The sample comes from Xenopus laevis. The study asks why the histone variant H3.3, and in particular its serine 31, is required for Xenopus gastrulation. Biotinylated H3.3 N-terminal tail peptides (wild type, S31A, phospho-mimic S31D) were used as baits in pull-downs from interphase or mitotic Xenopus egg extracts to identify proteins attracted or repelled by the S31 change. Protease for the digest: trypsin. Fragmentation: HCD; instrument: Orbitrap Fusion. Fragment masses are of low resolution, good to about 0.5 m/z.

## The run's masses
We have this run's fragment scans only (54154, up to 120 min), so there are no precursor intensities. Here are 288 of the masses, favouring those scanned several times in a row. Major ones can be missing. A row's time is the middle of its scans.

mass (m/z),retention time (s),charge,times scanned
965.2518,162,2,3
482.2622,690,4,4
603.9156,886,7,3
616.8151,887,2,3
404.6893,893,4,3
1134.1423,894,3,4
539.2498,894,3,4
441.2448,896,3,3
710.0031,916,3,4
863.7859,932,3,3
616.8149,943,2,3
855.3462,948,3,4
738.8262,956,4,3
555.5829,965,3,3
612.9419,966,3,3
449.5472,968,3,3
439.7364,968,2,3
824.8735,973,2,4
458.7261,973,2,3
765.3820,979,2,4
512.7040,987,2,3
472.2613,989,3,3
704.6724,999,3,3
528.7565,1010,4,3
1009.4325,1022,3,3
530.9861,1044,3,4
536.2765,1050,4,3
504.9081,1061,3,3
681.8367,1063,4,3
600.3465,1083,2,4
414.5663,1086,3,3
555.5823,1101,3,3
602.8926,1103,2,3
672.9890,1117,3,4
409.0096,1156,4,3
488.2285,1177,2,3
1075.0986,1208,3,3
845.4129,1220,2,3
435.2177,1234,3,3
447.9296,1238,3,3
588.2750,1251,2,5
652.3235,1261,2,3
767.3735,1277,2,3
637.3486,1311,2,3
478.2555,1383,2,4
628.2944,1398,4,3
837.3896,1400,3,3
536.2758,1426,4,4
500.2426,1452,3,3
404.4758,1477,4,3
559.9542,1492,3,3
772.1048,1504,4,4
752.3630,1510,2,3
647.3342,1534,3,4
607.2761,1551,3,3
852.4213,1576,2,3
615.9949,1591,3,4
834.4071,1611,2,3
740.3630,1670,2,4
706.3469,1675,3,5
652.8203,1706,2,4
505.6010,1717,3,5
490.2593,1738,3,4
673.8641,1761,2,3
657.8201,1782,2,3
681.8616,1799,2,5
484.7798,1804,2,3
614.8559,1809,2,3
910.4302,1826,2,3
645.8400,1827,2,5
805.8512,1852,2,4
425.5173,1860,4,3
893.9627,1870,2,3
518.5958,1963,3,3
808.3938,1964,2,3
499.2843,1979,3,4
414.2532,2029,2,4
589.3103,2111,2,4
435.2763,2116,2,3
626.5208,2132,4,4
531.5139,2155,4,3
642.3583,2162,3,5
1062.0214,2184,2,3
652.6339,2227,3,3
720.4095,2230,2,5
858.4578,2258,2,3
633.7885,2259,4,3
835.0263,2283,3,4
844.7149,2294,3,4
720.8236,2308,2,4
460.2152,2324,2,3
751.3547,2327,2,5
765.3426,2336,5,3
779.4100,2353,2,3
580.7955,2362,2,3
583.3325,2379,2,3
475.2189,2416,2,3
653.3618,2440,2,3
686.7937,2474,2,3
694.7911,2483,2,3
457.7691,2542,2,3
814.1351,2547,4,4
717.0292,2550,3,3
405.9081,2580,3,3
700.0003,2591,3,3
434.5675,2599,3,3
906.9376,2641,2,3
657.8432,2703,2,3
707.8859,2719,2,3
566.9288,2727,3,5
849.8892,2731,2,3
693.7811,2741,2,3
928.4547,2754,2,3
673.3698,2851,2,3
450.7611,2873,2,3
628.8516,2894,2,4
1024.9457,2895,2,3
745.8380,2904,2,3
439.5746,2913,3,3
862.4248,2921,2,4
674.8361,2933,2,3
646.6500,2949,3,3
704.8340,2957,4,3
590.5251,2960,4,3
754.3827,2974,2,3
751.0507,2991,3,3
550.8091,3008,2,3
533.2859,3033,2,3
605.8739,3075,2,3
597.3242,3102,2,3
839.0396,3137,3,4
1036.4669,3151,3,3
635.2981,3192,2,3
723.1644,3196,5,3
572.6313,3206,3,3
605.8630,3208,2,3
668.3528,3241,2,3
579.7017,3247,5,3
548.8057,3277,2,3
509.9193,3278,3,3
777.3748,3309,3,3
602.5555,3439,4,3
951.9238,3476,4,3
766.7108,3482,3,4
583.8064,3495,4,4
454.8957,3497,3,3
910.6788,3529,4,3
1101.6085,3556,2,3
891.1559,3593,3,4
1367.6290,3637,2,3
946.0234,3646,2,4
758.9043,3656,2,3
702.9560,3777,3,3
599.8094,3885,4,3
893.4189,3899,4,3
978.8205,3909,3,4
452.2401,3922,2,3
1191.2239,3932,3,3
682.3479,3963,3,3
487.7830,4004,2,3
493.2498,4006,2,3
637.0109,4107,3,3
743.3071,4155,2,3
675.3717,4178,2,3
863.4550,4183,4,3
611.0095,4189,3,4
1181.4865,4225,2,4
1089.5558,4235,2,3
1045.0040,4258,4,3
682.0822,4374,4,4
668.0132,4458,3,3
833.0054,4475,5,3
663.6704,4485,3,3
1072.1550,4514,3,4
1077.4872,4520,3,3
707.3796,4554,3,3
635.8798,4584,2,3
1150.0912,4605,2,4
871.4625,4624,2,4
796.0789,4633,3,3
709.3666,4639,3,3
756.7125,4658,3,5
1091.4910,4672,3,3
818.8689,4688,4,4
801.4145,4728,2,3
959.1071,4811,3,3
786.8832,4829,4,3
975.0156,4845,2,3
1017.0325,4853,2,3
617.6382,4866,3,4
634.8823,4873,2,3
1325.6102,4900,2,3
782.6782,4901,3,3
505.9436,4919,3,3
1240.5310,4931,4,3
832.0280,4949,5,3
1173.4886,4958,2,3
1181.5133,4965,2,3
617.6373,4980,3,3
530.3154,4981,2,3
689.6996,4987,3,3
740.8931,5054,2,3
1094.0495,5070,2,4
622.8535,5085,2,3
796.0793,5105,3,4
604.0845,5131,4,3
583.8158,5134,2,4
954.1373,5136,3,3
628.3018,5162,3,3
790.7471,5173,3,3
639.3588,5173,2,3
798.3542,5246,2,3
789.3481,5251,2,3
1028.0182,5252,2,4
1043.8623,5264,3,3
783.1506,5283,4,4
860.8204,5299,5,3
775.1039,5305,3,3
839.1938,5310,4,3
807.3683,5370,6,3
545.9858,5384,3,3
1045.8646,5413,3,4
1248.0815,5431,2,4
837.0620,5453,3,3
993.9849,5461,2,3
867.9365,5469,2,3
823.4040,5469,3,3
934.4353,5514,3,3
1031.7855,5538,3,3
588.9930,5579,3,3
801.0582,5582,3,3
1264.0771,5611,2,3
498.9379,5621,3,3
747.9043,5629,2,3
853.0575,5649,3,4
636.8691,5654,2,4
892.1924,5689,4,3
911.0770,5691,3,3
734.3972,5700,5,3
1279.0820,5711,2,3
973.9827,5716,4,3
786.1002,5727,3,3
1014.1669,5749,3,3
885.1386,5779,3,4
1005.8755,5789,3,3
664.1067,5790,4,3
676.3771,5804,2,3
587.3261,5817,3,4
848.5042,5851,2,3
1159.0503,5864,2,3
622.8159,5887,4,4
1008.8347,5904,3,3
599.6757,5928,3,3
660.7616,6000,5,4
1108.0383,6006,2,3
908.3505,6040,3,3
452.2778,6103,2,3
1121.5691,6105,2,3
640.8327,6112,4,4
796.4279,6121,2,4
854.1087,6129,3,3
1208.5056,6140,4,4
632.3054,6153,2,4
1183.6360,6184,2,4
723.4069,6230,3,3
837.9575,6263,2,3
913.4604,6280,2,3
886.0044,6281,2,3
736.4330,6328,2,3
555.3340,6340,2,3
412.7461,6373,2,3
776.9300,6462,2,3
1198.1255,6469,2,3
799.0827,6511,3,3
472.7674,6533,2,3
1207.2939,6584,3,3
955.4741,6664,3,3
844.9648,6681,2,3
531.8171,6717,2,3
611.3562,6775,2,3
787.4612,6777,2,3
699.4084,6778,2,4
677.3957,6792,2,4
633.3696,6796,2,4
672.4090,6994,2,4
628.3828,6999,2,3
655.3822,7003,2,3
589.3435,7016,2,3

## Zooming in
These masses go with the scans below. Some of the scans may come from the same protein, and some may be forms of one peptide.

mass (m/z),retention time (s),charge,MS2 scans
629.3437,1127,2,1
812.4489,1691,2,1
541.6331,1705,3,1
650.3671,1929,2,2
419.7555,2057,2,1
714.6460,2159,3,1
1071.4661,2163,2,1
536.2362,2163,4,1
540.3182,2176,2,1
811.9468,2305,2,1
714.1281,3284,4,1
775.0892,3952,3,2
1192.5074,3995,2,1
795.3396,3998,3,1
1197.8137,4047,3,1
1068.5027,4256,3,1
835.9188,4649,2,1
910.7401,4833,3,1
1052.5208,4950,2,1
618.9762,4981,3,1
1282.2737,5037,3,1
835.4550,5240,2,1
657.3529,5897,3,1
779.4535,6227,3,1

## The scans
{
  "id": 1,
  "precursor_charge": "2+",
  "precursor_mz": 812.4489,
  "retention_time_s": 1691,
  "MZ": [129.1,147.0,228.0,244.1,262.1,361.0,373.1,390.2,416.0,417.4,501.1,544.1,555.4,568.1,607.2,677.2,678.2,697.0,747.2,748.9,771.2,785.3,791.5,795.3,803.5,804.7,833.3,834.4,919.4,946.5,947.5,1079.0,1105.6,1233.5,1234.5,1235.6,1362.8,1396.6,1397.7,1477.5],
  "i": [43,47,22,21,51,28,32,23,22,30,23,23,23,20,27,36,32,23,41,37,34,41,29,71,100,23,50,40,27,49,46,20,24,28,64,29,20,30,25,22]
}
Matches:
#1 ARHEILLISAEQDK picked at isotope +1 [very high]
Peak labels:
* 262.1 = y2
* 833.3 = b7
* 946.5 = b8
* 147.0 = y1
* 129.1 = y1-H2O
* 677.2 = y6
* 417.4 = b7++
* 1233.5 = b11
* 607.2 = b5
* 390.2 = y3
* 501.1 = y4-H2O
* 228.0 = b2
* 244.1 = y2-H2O

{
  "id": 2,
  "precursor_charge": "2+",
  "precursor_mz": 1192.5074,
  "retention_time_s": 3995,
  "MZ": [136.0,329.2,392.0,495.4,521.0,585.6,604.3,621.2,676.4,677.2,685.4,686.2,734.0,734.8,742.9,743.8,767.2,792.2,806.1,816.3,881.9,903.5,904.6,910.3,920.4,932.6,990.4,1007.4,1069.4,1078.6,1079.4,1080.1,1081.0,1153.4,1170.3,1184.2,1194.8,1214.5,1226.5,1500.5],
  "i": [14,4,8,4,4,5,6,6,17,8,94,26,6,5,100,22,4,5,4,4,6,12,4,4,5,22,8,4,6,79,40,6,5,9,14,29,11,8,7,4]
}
Matches:
#1 [+42.0106]-ADYETYDDQAYSSFGGSRGPR [very high]
Peak labels:
* 742.9 = y14++
* 685.4 = y13++
* 1078.6 = y19++
* 1184.2 = parent-NH3++
* 932.6 = y17++
* 676.4 = y13-H2O++
* 136.0 = Imm-Y
* 1170.3 = y11
* 903.5 = y9-NH3
* 1153.4 = y11-NH3
* 392.0 = b3
* 990.4 = y10-NH3
* 1214.5 = b10
* 1069.4 = y19-H2O++
* 604.3 = b5-H2O
* 621.2 = y12++
* 881.9 = y16++
* 585.6 = y11++
* 920.4 = y9
* 767.2 = b6-H2O
* 521.0 = b4
* 329.2 = y3
* 816.3 = y8-NH3
* 1007.4 = y10
* 904.6 = y9-NH3 isotope

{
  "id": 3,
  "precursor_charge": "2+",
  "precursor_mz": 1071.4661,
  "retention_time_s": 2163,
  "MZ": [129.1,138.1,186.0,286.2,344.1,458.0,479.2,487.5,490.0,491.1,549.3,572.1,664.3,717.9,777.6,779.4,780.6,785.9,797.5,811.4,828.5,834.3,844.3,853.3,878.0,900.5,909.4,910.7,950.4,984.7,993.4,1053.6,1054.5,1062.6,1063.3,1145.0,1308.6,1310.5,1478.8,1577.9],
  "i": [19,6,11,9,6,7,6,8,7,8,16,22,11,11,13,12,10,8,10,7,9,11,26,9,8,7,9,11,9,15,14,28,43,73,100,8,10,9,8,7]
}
Matches:
#1 GGARDDFDSGNRDDDFLGGR [high]
Peak labels:
* 1063.3 = parent-NH3++
* 1062.6 = parent-H2O++
* 572.1 = b6
* 549.3 = y5
* 779.4 = y7
* 664.3 = y6
* 834.3 = b8
* 186.0 = b3
* 1308.6 = y12
* 797.5 = b15++
* 950.4 = a10
* 785.9 = y14++

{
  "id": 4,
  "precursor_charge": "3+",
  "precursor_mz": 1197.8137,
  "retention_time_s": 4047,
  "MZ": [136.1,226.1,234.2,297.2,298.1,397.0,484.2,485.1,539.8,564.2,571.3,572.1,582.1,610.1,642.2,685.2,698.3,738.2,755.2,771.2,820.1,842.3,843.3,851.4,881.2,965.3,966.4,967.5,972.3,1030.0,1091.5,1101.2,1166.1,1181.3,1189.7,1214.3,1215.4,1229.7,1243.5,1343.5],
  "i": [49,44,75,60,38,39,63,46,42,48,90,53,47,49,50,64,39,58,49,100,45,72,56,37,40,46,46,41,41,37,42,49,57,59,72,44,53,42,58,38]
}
Matches:
#1 NGETPQAGPIGMEGEEYDEDEENEEAEASSYSK [high]
Peak labels:
* 771.2 = y7
* 571.3 = y5
* 234.2 = y2
* 842.3 = y8
* 1189.7 = b22++
* 484.2 = y4
* 738.2 = b8-NH3
* 642.2 = y6
* 755.2 = b8
* 136.1 = Imm-Y
* 610.1 = b6-NH3
* 965.3 = b10
* 1214.3 = y11
* 881.2 = b17++
* 397.0 = y3
* 698.3 = b7
* 1343.5 = y12

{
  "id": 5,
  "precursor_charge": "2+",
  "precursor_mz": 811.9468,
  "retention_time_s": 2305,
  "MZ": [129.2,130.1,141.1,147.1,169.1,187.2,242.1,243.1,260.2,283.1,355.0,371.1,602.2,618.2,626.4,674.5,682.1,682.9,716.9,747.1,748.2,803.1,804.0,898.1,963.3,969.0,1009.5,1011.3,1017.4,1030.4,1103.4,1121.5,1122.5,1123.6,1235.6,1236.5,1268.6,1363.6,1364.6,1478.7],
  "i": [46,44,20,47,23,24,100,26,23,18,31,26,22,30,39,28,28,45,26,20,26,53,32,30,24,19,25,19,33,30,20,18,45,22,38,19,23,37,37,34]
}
Matches:
#1 IQIPRPEEASNQIK [very high]
Peak labels:
* 242.1 = b2
* 803.1 = parent-H2O++
* 147.1 = y1
* 129.2 = y1-H2O
* 1235.6 = b11
* 1363.6 = b12
* 1017.4 = b9-NH3
* 355.0 = b3
* 618.2 = b11++
* 371.1 = y3-NH3
* 963.3 = b8
* 260.2 = y2
* 1268.6 = y11
* 1103.4 = b10-H2O
* 1236.5 = b11 isotope
* 1121.5 = b10

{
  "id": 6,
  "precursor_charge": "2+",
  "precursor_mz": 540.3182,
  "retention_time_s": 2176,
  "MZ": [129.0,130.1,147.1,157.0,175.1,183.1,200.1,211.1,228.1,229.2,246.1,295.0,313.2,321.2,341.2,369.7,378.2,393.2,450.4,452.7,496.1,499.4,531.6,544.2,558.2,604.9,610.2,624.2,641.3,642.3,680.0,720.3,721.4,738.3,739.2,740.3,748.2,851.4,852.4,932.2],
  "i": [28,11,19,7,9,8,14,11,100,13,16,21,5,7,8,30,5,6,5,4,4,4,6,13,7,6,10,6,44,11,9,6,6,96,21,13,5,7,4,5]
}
Matches:
#1 INIPPPSVNK picked at isotope +1 [very high]
Peak labels:
* 228.1 = b2
* 738.3 = y7
* 641.3 = y6
* 369.7 = y7++
* 129.0 = y1-H2O
* 739.2 = y7 isotope
* 147.1 = y1
* 200.1 = a2
* 544.2 = y5
* 642.3 = y6 isotope
* 211.1 = b2-NH3
* 341.2 = b3
* 321.2 = y6++
* 851.4 = y8
* 624.2 = y6-NH3
* 721.4 = y7-NH3
* 720.3 = y7-H2O
* 313.2 = a3
* 852.4 = y8 isotope

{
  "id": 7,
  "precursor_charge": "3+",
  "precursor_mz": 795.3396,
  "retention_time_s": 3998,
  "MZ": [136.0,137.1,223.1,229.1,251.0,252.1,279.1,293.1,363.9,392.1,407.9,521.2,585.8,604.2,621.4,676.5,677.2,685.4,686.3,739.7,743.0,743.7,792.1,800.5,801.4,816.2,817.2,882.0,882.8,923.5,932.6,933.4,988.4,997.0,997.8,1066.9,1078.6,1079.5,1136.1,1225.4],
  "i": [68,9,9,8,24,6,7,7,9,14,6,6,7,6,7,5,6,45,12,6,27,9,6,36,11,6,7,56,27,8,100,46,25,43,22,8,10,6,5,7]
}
Same neutral mass as scan 2, at another charge and at about the same time. Shared peaks include that scan's b4, y11++, y12++, y13++, y14++, y16++, y17++ and y19++.
Matches:
#1 [+42.0106]-ADYETYDDQAYSSFGGSRGPR [very high]
Peak labels:
* 932.6 = y17++
* 136.0 = Imm-Y
* 882.0 = y16++
* 685.4 = y13++
* 997.0 = y18++
* 800.5 = y15++
* 743.0 = y14++
* 988.4 = y18-NH3++ or y18-H2O++
* 392.1 = b3
* 1078.6 = y19++
* 363.9 = a3
* 229.1 = b2
* 923.5 = y17-H2O++
* 621.4 = y12++
* 585.8 = y11++
* 816.2 = y8-NH3
* 521.2 = b4
* 604.2 = b5-H2O
* 1136.1 = y20++

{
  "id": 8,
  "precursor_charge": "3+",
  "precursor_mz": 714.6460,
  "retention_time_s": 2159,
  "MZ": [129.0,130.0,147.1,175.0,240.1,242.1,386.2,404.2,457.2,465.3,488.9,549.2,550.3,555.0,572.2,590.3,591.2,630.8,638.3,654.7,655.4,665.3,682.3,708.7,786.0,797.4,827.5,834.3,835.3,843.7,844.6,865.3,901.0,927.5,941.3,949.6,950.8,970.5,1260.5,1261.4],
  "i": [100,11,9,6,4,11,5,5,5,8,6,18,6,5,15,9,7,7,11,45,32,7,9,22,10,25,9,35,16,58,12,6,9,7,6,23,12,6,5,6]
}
Same neutral mass as scan 3, at another charge and at about the same time. The peaks in common include that scan's b6, b8, b15++, y5 and y14++.
Matches:
#1 GGARDDFDSGNRDDDFLGGR [high]
Peak labels:
* 843.7 = y15++
* 654.7 = y12++
* 834.3 = b8
* 797.4 = b15++
* 708.7 = parent-H2O+++
* 549.2 = y5
* 835.3 = b8 isotope
* 572.2 = b6
* 786.0 = y14++
* 901.0 = y16++
* 682.3 = b13++
* 927.5 = b17++
* 175.0 = y1
* 550.3 = y5 isotope
* 457.2 = b5
* 555.0 = b6-NH3

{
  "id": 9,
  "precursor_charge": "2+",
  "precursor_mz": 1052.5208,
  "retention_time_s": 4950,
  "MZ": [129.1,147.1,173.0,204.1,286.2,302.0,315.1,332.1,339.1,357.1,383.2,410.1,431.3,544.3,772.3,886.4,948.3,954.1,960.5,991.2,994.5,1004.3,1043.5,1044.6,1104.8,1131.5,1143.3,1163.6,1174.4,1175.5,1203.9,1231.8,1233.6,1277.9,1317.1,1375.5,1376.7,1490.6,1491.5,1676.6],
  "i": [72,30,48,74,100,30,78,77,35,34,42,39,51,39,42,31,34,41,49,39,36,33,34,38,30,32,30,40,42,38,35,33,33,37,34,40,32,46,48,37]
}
Matches:
#1 TALAAWDSNSSDINNLVQGK [very high]
Peak labels:
* 286.2 = b3
* 332.1 = y3
* 204.1 = y2
* 129.1 = y1-H2O
* 431.3 = y4
* 1491.5 = y14 isotope
* 173.0 = b2
* 1490.6 = y14
* 772.3 = y7
* 1174.4 = y11
* 1375.5 = y13
* 410.1 = b5-H2O
* 544.3 = y5
* 1175.5 = y11 isotope
* 1676.6 = y15
* 339.1 = b4-H2O
* 357.1 = b4
* 1043.5 = parent-H2O++
* 1376.7 = y13 isotope
* 147.1 = y1
* 1104.8 = b11

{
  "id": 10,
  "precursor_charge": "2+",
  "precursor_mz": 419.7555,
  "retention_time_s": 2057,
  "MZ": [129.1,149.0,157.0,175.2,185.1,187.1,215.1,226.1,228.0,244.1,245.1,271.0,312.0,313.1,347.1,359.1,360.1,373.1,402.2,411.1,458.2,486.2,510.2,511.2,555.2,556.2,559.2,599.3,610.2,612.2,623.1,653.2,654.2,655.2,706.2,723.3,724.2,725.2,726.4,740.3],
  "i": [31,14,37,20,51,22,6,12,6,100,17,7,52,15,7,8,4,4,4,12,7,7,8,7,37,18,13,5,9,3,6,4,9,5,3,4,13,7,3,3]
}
Matches:
#1 LAVPVDPK [very high]
Peak labels:
* 244.1 = y2
* 185.1 = b2
* 157.0 = a2
* 555.2 = y5
* 129.1 = y1-H2O
* 556.2 = y5 isotope
* 226.1 = y2-H2O
* 654.2 = y6
* 359.1 = y3
* 458.2 = y4

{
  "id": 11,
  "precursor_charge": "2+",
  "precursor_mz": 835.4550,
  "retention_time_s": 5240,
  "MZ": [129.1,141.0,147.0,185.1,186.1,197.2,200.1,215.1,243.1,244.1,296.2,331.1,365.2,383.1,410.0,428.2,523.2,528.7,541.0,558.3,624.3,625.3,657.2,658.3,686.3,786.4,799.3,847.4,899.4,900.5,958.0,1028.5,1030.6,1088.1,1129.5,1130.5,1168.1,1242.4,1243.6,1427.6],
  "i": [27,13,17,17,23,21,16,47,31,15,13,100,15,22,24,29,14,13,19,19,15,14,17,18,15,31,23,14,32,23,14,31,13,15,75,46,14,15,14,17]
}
Matches:
#1 ELANITELEVNIPSK [very high]
Peak labels:
* 331.1 = y3
* 1129.5 = y10
* 215.1 = a2
* 1130.5 = y10 isotope
* 899.4 = y8
* 1028.5 = y9
* 786.4 = y7
* 243.1 = b2
* 428.2 = b4
* 129.1 = y1-H2O
* 410.0 = b4-H2O
* 900.5 = y8 isotope
* 558.3 = y5
* 147.0 = y1
* 657.2 = y6
* 1427.6 = y13
* 624.3 = b6-H2O
* 523.2 = b5-H2O
* 296.2 = b3-H2O

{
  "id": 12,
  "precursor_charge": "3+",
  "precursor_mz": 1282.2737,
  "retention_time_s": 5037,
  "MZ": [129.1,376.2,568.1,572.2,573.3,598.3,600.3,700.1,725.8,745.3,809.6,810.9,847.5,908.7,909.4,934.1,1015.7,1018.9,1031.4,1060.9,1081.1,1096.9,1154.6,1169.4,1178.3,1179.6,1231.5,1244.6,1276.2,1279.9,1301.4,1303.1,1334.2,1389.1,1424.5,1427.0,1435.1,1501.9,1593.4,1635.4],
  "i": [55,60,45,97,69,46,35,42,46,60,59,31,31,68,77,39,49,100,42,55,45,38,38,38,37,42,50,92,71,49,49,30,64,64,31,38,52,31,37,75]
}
Matches:
#1 GFVVRDAPWTTGSNEKAPDMSSSEDFPSFGAPVTQK picked at isotope +2 [low]
#2 GFVVRDAPWTTGSN[+0.9840]EKAPDMSSSEDFPSFGAPVTQK picked at isotope +1 [very low]
The 1 Da shift has two readings: isotope or deamidation.
Peak labels (top candidate):
* 572.2 = y5
* 376.2 = y3
* 745.3 = b7
* 809.6 = b15++
* 129.1 = y1-H2O
* 700.1 = y7
* 1031.4 = y10
* 1178.3 = y22++ or y11
* 847.5 = y8

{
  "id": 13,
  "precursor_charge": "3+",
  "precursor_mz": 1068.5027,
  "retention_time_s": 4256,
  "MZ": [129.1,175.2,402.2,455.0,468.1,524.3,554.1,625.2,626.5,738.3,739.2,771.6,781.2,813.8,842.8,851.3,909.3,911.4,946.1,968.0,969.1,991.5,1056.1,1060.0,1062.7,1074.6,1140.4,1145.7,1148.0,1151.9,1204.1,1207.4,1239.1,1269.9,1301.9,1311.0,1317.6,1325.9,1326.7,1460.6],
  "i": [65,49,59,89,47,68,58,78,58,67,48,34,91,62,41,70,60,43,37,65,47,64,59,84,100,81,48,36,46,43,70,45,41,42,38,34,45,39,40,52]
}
Matches:
#1 SDHDVNIQFPDKNDENQDQIIITGYER [very high]
Peak labels:
* 1062.7 = parent-H2O+++
* 781.2 = b7
* 455.0 = b4
* 1074.6 = y18++
* 625.2 = y5
* 851.3 = y7
* 524.3 = y4
* 738.3 = y6
* 813.8 = b14++
* 909.3 = b8
* 554.1 = b5
* 1148.0 = y19++
* 1207.4 = y10
* 1325.9 = y22++

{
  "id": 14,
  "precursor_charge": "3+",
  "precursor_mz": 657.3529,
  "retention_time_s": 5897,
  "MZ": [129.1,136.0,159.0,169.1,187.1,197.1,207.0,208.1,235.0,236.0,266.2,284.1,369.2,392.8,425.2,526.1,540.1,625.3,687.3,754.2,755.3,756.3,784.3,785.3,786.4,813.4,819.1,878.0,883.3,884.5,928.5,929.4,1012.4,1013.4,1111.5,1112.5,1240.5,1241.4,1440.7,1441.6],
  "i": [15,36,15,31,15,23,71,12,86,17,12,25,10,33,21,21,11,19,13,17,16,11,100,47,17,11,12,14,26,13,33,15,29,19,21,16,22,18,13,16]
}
Matches:
#1 AYVPVSIEVEVPFDLHR [very high]
Peak labels:
* 784.3 = y6
* 235.0 = b2
* 207.0 = a2
* 785.3 = y6 isotope
* 136.0 = Imm-Y
* 392.8 = y6++
* 1012.4 = y8
* 883.3 = y7
* 1240.5 = y10
* 425.2 = y3
* 1111.5 = y9
* 1013.4 = y8 isotope
* 1241.4 = y10 isotope
* 1112.5 = y9 isotope
* 687.3 = y5
* 1440.7 = y12
* 884.5 = y7 isotope
* 819.1 = y14++
* 540.1 = y4

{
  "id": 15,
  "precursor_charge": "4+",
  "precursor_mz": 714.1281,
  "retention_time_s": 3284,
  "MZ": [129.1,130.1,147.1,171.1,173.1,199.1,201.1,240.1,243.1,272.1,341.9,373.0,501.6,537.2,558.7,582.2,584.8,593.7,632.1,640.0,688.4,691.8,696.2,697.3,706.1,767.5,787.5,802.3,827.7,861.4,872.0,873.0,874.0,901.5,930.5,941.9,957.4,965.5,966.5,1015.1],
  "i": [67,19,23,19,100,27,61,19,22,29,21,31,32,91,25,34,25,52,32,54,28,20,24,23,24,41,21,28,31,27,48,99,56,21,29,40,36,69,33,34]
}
Matches:
#1 TVATPLNQVANPNSAIFGGAKPREGSEK [very high]
Peak labels:
* 173.1 = a2
* 873.0 = y17++
* 965.5 = y19++
* 129.1 = y1-H2O
* 201.1 = b2
* 767.5 = y15++
* 1015.1 = y20++
* 373.0 = b4
* 827.7 = y24+++
* 930.5 = y8
* 272.1 = b3
* 802.3 = y7
* 688.4 = y13++ or y6-NH3
* 147.1 = y1
* 787.5 = b16-H2O++

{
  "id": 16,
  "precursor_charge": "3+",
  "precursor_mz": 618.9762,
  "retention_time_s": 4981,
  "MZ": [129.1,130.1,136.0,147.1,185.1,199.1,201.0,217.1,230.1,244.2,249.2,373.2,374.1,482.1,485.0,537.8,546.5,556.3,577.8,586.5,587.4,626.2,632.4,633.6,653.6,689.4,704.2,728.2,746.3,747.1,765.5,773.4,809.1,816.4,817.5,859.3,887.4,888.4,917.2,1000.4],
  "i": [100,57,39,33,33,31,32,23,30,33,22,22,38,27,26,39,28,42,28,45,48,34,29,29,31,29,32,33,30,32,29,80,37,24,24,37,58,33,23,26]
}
Matches: no confident match

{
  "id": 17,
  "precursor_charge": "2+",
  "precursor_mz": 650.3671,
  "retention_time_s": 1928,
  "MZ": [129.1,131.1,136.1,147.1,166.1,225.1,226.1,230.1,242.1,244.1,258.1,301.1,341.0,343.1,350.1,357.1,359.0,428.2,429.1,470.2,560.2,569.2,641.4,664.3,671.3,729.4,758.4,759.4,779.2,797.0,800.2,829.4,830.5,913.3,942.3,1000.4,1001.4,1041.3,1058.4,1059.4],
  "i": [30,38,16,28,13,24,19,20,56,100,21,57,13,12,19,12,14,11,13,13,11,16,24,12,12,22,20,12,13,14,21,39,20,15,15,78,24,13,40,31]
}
Matches:
#1 LQTQASGSVAIPK [very high]
Peak labels:
* 244.1 = y2
* 242.1 = b2
* 1058.4 = y11
* 829.4 = y9
* 1059.4 = y11 isotope
* 129.1 = y1-H2O
* 147.1 = y1
* 641.4 = parent-H2O++
* 225.1 = b2-NH3
* 758.4 = y8
* 830.5 = y9 isotope
* 470.2 = y10-H2O++
* 671.3 = y7
* 759.4 = y8 isotope
* 357.1 = y3
* 343.1 = b3
* 428.2 = y4

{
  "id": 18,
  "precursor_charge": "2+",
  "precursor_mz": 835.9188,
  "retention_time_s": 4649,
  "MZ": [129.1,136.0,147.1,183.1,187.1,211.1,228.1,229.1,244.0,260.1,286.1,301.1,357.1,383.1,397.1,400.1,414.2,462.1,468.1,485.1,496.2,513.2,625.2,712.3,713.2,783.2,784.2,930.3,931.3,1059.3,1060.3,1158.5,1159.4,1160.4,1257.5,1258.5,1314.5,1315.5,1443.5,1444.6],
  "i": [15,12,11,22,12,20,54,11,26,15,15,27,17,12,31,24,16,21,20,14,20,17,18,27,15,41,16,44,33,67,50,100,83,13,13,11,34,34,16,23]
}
Matches:
#1 LNEGVVEFASYSDLK [very high]
Peak labels:
* 1158.5 = y10
* 1159.4 = y10 isotope
* 1059.3 = y9
* 228.1 = b2
* 1060.3 = y9 isotope
* 930.3 = y8
* 783.2 = y7
* 1315.5 = y12 isotope
* 1314.5 = y12
* 931.3 = y8 isotope
* 397.1 = b4-NH3
* 712.3 = y6
* 462.1 = y4
* 496.2 = b5-NH3
* 211.1 = b2-NH3
* 625.2 = y5
* 513.2 = b5
* 357.1 = b3 or y3-H2O
* 784.2 = y7 isotope
* 1443.5 = y13
* 414.2 = b4
* 713.2 = y6 isotope
* 260.1 = y2
* 485.1 = a5
* 1257.5 = y11
* 136.0 = Imm-Y
* 383.1 = y7-H2O++
* 147.1 = y1
* 1258.5 = y11 isotope

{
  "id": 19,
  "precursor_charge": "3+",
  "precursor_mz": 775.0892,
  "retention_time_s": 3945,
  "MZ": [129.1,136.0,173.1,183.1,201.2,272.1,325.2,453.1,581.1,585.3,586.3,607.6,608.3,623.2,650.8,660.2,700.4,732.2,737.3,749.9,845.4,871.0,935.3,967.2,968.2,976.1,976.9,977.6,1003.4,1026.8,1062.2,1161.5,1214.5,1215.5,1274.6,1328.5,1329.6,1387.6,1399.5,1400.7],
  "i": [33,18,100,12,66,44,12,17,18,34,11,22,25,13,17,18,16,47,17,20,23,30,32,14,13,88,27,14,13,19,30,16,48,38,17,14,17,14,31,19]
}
Compared with scan 15, the neutral mass is about 530.24 Da lighter. Recurring here: that scan's b2. Moved by the same mass, divided by the ion's charge: that scan's y17++ to 608.3 (y12++ here), y19++ to 700.4 (y14++ here), y20++ to 749.9 (y15++ here).
Matches:
#1 TVATPLNQVANPNSAIFGGAKPR [very high]
Peak labels:
* 173.1 = a2
* 976.1 = y19++
* 201.2 = b2
* 1214.5 = y12
* 732.2 = y7
* 272.1 = y2 or b3
* 1215.5 = y12 isotope
* 585.3 = y6
* 1399.5 = y14
* 871.0 = y17++
* 1062.2 = y21++
* 608.3 = y12++
* 845.4 = y8
* 749.9 = y15++
* 1400.7 = y14 isotope
* 1026.8 = y20++ or b21++
* 581.1 = y17+++
* 700.4 = y14++
* 1328.5 = y13
* 967.2 = y19-H2O++
* 1003.4 = y10
* 586.3 = y6 isotope

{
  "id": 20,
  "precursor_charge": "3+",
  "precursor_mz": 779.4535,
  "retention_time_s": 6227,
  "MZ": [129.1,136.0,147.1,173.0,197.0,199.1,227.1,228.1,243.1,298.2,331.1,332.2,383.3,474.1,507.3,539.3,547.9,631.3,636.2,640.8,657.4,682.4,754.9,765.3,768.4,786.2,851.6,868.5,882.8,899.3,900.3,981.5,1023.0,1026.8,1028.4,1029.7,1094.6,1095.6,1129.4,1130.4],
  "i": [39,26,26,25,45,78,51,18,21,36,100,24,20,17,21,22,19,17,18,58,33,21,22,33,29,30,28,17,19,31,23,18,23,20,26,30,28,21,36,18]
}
Relative to scan 11, this peptide measures about 666.44 Da heavier. Recurring here: that scan's y1, y3, y6, y9 and y10. Moved by the same mass: that scan's b4 to 1094.6 (b10 here).
Matches:
#1 ILAIQKELANITELEVNIPSK [very high]
Peak labels:
* 331.1 = y3
* 199.1 = a2
* 227.1 = b2
* 129.1 = y1-H2O
* 298.2 = b3
* 1129.4 = y10
* 657.4 = y6
* 899.3 = y16++ or y8
* 768.4 = y7-H2O
* 1094.6 = b10
* 147.1 = y1
* 1028.4 = y9
* 539.3 = b5
* 383.3 = a4
* 547.9 = b10++
* 1130.4 = y10 isotope

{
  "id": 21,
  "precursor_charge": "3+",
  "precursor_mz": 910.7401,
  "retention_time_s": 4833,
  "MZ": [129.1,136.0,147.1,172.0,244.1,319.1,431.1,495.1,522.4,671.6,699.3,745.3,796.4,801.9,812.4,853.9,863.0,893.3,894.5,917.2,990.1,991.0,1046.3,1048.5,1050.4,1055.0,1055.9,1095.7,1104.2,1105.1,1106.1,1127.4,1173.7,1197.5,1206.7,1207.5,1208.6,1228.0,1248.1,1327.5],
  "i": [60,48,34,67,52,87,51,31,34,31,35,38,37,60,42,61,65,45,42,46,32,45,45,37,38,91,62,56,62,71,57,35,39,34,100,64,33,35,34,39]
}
Matches:
#1 NGFGFVEFDDHRDADDAVYELNGK [high]
Peak labels:
* 1206.7 = y21++
* 1055.0 = y18++
* 319.1 = b3
* 172.0 = b2
* 1104.2 = y19++
* 853.9 = y22+++
* 129.1 = y1-H2O
* 801.9 = y14++
* 431.1 = y4
* 136.0 = Imm-Y
* 917.2 = y16++
* 893.3 = y8
* 147.1 = y1

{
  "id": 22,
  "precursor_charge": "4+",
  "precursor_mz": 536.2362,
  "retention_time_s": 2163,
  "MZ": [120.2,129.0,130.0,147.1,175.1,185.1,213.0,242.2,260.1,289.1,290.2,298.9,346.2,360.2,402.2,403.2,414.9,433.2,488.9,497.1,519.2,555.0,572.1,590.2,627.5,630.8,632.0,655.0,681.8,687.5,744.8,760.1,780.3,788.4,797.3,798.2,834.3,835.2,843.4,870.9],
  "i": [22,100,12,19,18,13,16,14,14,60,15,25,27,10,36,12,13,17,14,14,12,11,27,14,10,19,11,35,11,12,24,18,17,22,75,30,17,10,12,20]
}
Same neutral mass as scan 8, in a different charge state and at about the same time. Recurring here: that scan's b6, b8, b15++, y1, y12++ and y15++.
Matches:
#1 GGARDDFDSGNRDDDFLGGR [high]
Peak labels:
* 797.3 = b15++
* 289.1 = y3
* 402.2 = y4
* 655.0 = y12++
* 572.1 = b6
* 788.4 = b15-H2O++
* 870.9 = b16++
* 175.1 = y1
* 834.3 = b8
* 403.2 = y4 isotope
* 843.4 = y15++
* 360.2 = b7++
* 835.2 = b8 isotope

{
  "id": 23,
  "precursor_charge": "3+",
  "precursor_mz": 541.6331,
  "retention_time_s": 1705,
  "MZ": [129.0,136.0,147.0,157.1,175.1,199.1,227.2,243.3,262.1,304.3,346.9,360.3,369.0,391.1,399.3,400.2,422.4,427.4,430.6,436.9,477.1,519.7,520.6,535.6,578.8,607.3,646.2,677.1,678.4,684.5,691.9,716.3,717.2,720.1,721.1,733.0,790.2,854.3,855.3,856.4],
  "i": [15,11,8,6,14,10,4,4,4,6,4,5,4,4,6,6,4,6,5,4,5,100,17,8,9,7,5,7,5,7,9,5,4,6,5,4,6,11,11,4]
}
Matches:
#1 ARHEILLISAEQDK [high]
Peak labels:
* 129.0 = y1-H2O
* 535.6 = parent-H2O+++
* 147.0 = y1
* 607.3 = b5
* 677.1 = y6
* 790.2 = y7
* 477.1 = b4-NH3
* 262.1 = y2

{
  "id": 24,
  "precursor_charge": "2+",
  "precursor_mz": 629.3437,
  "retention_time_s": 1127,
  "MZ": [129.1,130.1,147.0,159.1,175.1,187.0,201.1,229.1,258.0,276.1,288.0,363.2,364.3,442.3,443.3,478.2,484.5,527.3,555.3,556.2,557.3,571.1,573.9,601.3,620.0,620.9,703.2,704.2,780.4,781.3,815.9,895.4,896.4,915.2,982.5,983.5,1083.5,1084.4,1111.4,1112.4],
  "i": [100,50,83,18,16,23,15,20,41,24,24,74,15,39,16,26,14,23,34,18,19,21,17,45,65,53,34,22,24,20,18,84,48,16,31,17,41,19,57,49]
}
Matches:
#1 VSVRIPQDSEK [very high]
Peak labels:
* 129.1 = y1-H2O
* 895.4 = b8
* 147.0 = y1
* 363.2 = y3
* 620.0 = parent-H2O++
* 1111.4 = b10
* 1112.4 = b10 isotope
* 896.4 = b8 isotope
* 258.0 = a3
* 442.3 = b4
* 703.2 = y6
* 555.3 = b5
* 982.5 = b9
* 478.2 = y4
* 780.4 = b7
* 276.1 = y2
* 527.3 = a5 or y9-H2O++
* 187.0 = b2
* 159.1 = a2
* 983.5 = b9 isotope
* 443.3 = b4 isotope
* 364.3 = y3 isotope

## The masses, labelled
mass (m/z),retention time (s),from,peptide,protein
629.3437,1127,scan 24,VSVRIPQDSEK,hdlbp.S
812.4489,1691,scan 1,ARHEILLISAEQDK picked at isotope +1,hdlbp.S
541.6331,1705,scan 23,ARHEILLISAEQDK,hdlbp.S
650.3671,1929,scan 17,LQTQASGSVAIPK,hdlbp.S
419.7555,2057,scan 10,LAVPVDPK,a variant or close relative of hdlbp.S
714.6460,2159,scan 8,GGARDDFDSGNRDDDFLGGR,eif4h.S
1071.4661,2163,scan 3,GGARDDFDSGNRDDDFLGGR,eif4h.S
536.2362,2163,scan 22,GGARDDFDSGNRDDDFLGGR,eif4h.S
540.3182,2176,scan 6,INIPPPSVNK picked at isotope +1,hdlbp.S
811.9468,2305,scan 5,IQIPRPEEASNQIK,hdlbp.S
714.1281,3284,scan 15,TVATPLNQVANPNSAIFGGAKPREGSEK,eif4h.S
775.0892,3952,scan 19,TVATPLNQVANPNSAIFGGAKPR,eif4h.S
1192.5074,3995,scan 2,[+42.0106]-ADYETYDDQAYSSFGGSRGPR,eif4h.S
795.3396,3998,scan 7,[+42.0106]-ADYETYDDQAYSSFGGSRGPR,eif4h.S
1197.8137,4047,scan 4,NGETPQAGPIGMEGEEYDEDEENEEAEASSYSK,vta1.L
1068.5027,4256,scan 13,SDHDVNIQFPDKNDENQDQIIITGYER,hdlbp.S
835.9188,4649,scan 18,LNEGVVEFASYSDLK,a variant or close relative of RRM domain-containing protein (A0A974H8E8)
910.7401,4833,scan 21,NGFGFVEFDDHRDADDAVYELNGK,RRM domain-containing protein (A0A974H8E8)
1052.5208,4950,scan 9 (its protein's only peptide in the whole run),TALAAWDSNSSDINNLVQGK,chek1.L (rests on one peptide)
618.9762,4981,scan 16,unassigned,-
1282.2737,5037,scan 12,GFVVRDAPWTTGSNEKAPDMSSSEDFPSFGAPVTQK picked at isotope +2 (uncertain),a variant or close relative of hdlbp.S
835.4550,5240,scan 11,ELANITELEVNIPSK,hdlbp.S
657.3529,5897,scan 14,AYVPVSIEVEVPFDLHR,hdlbp.S
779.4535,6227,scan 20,ILAIQKELANITELEVNIPSK,hdlbp.S

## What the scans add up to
- Scans 1, 5, 6, 10, 11, 12, 13, 14, 17, 20, 23 and 24: 11 peptides of Vigilin (hdlbp.S, A0A1L8G4G8) or of its close relatives.
- Scans 2, 3, 7, 8, 15, 19 and 22: 4 peptides of Eukaryotic translation initiation factor 4H (eif4h.S, Q6PAA5). These scans cover residues 2-22, 146-165 and 219-246 of its 250 residues.
- Scans 18 and 21: 2 peptides of RRM domain-containing protein (XELAEV_18039959mg, A0A974H8E8) or of its close relatives.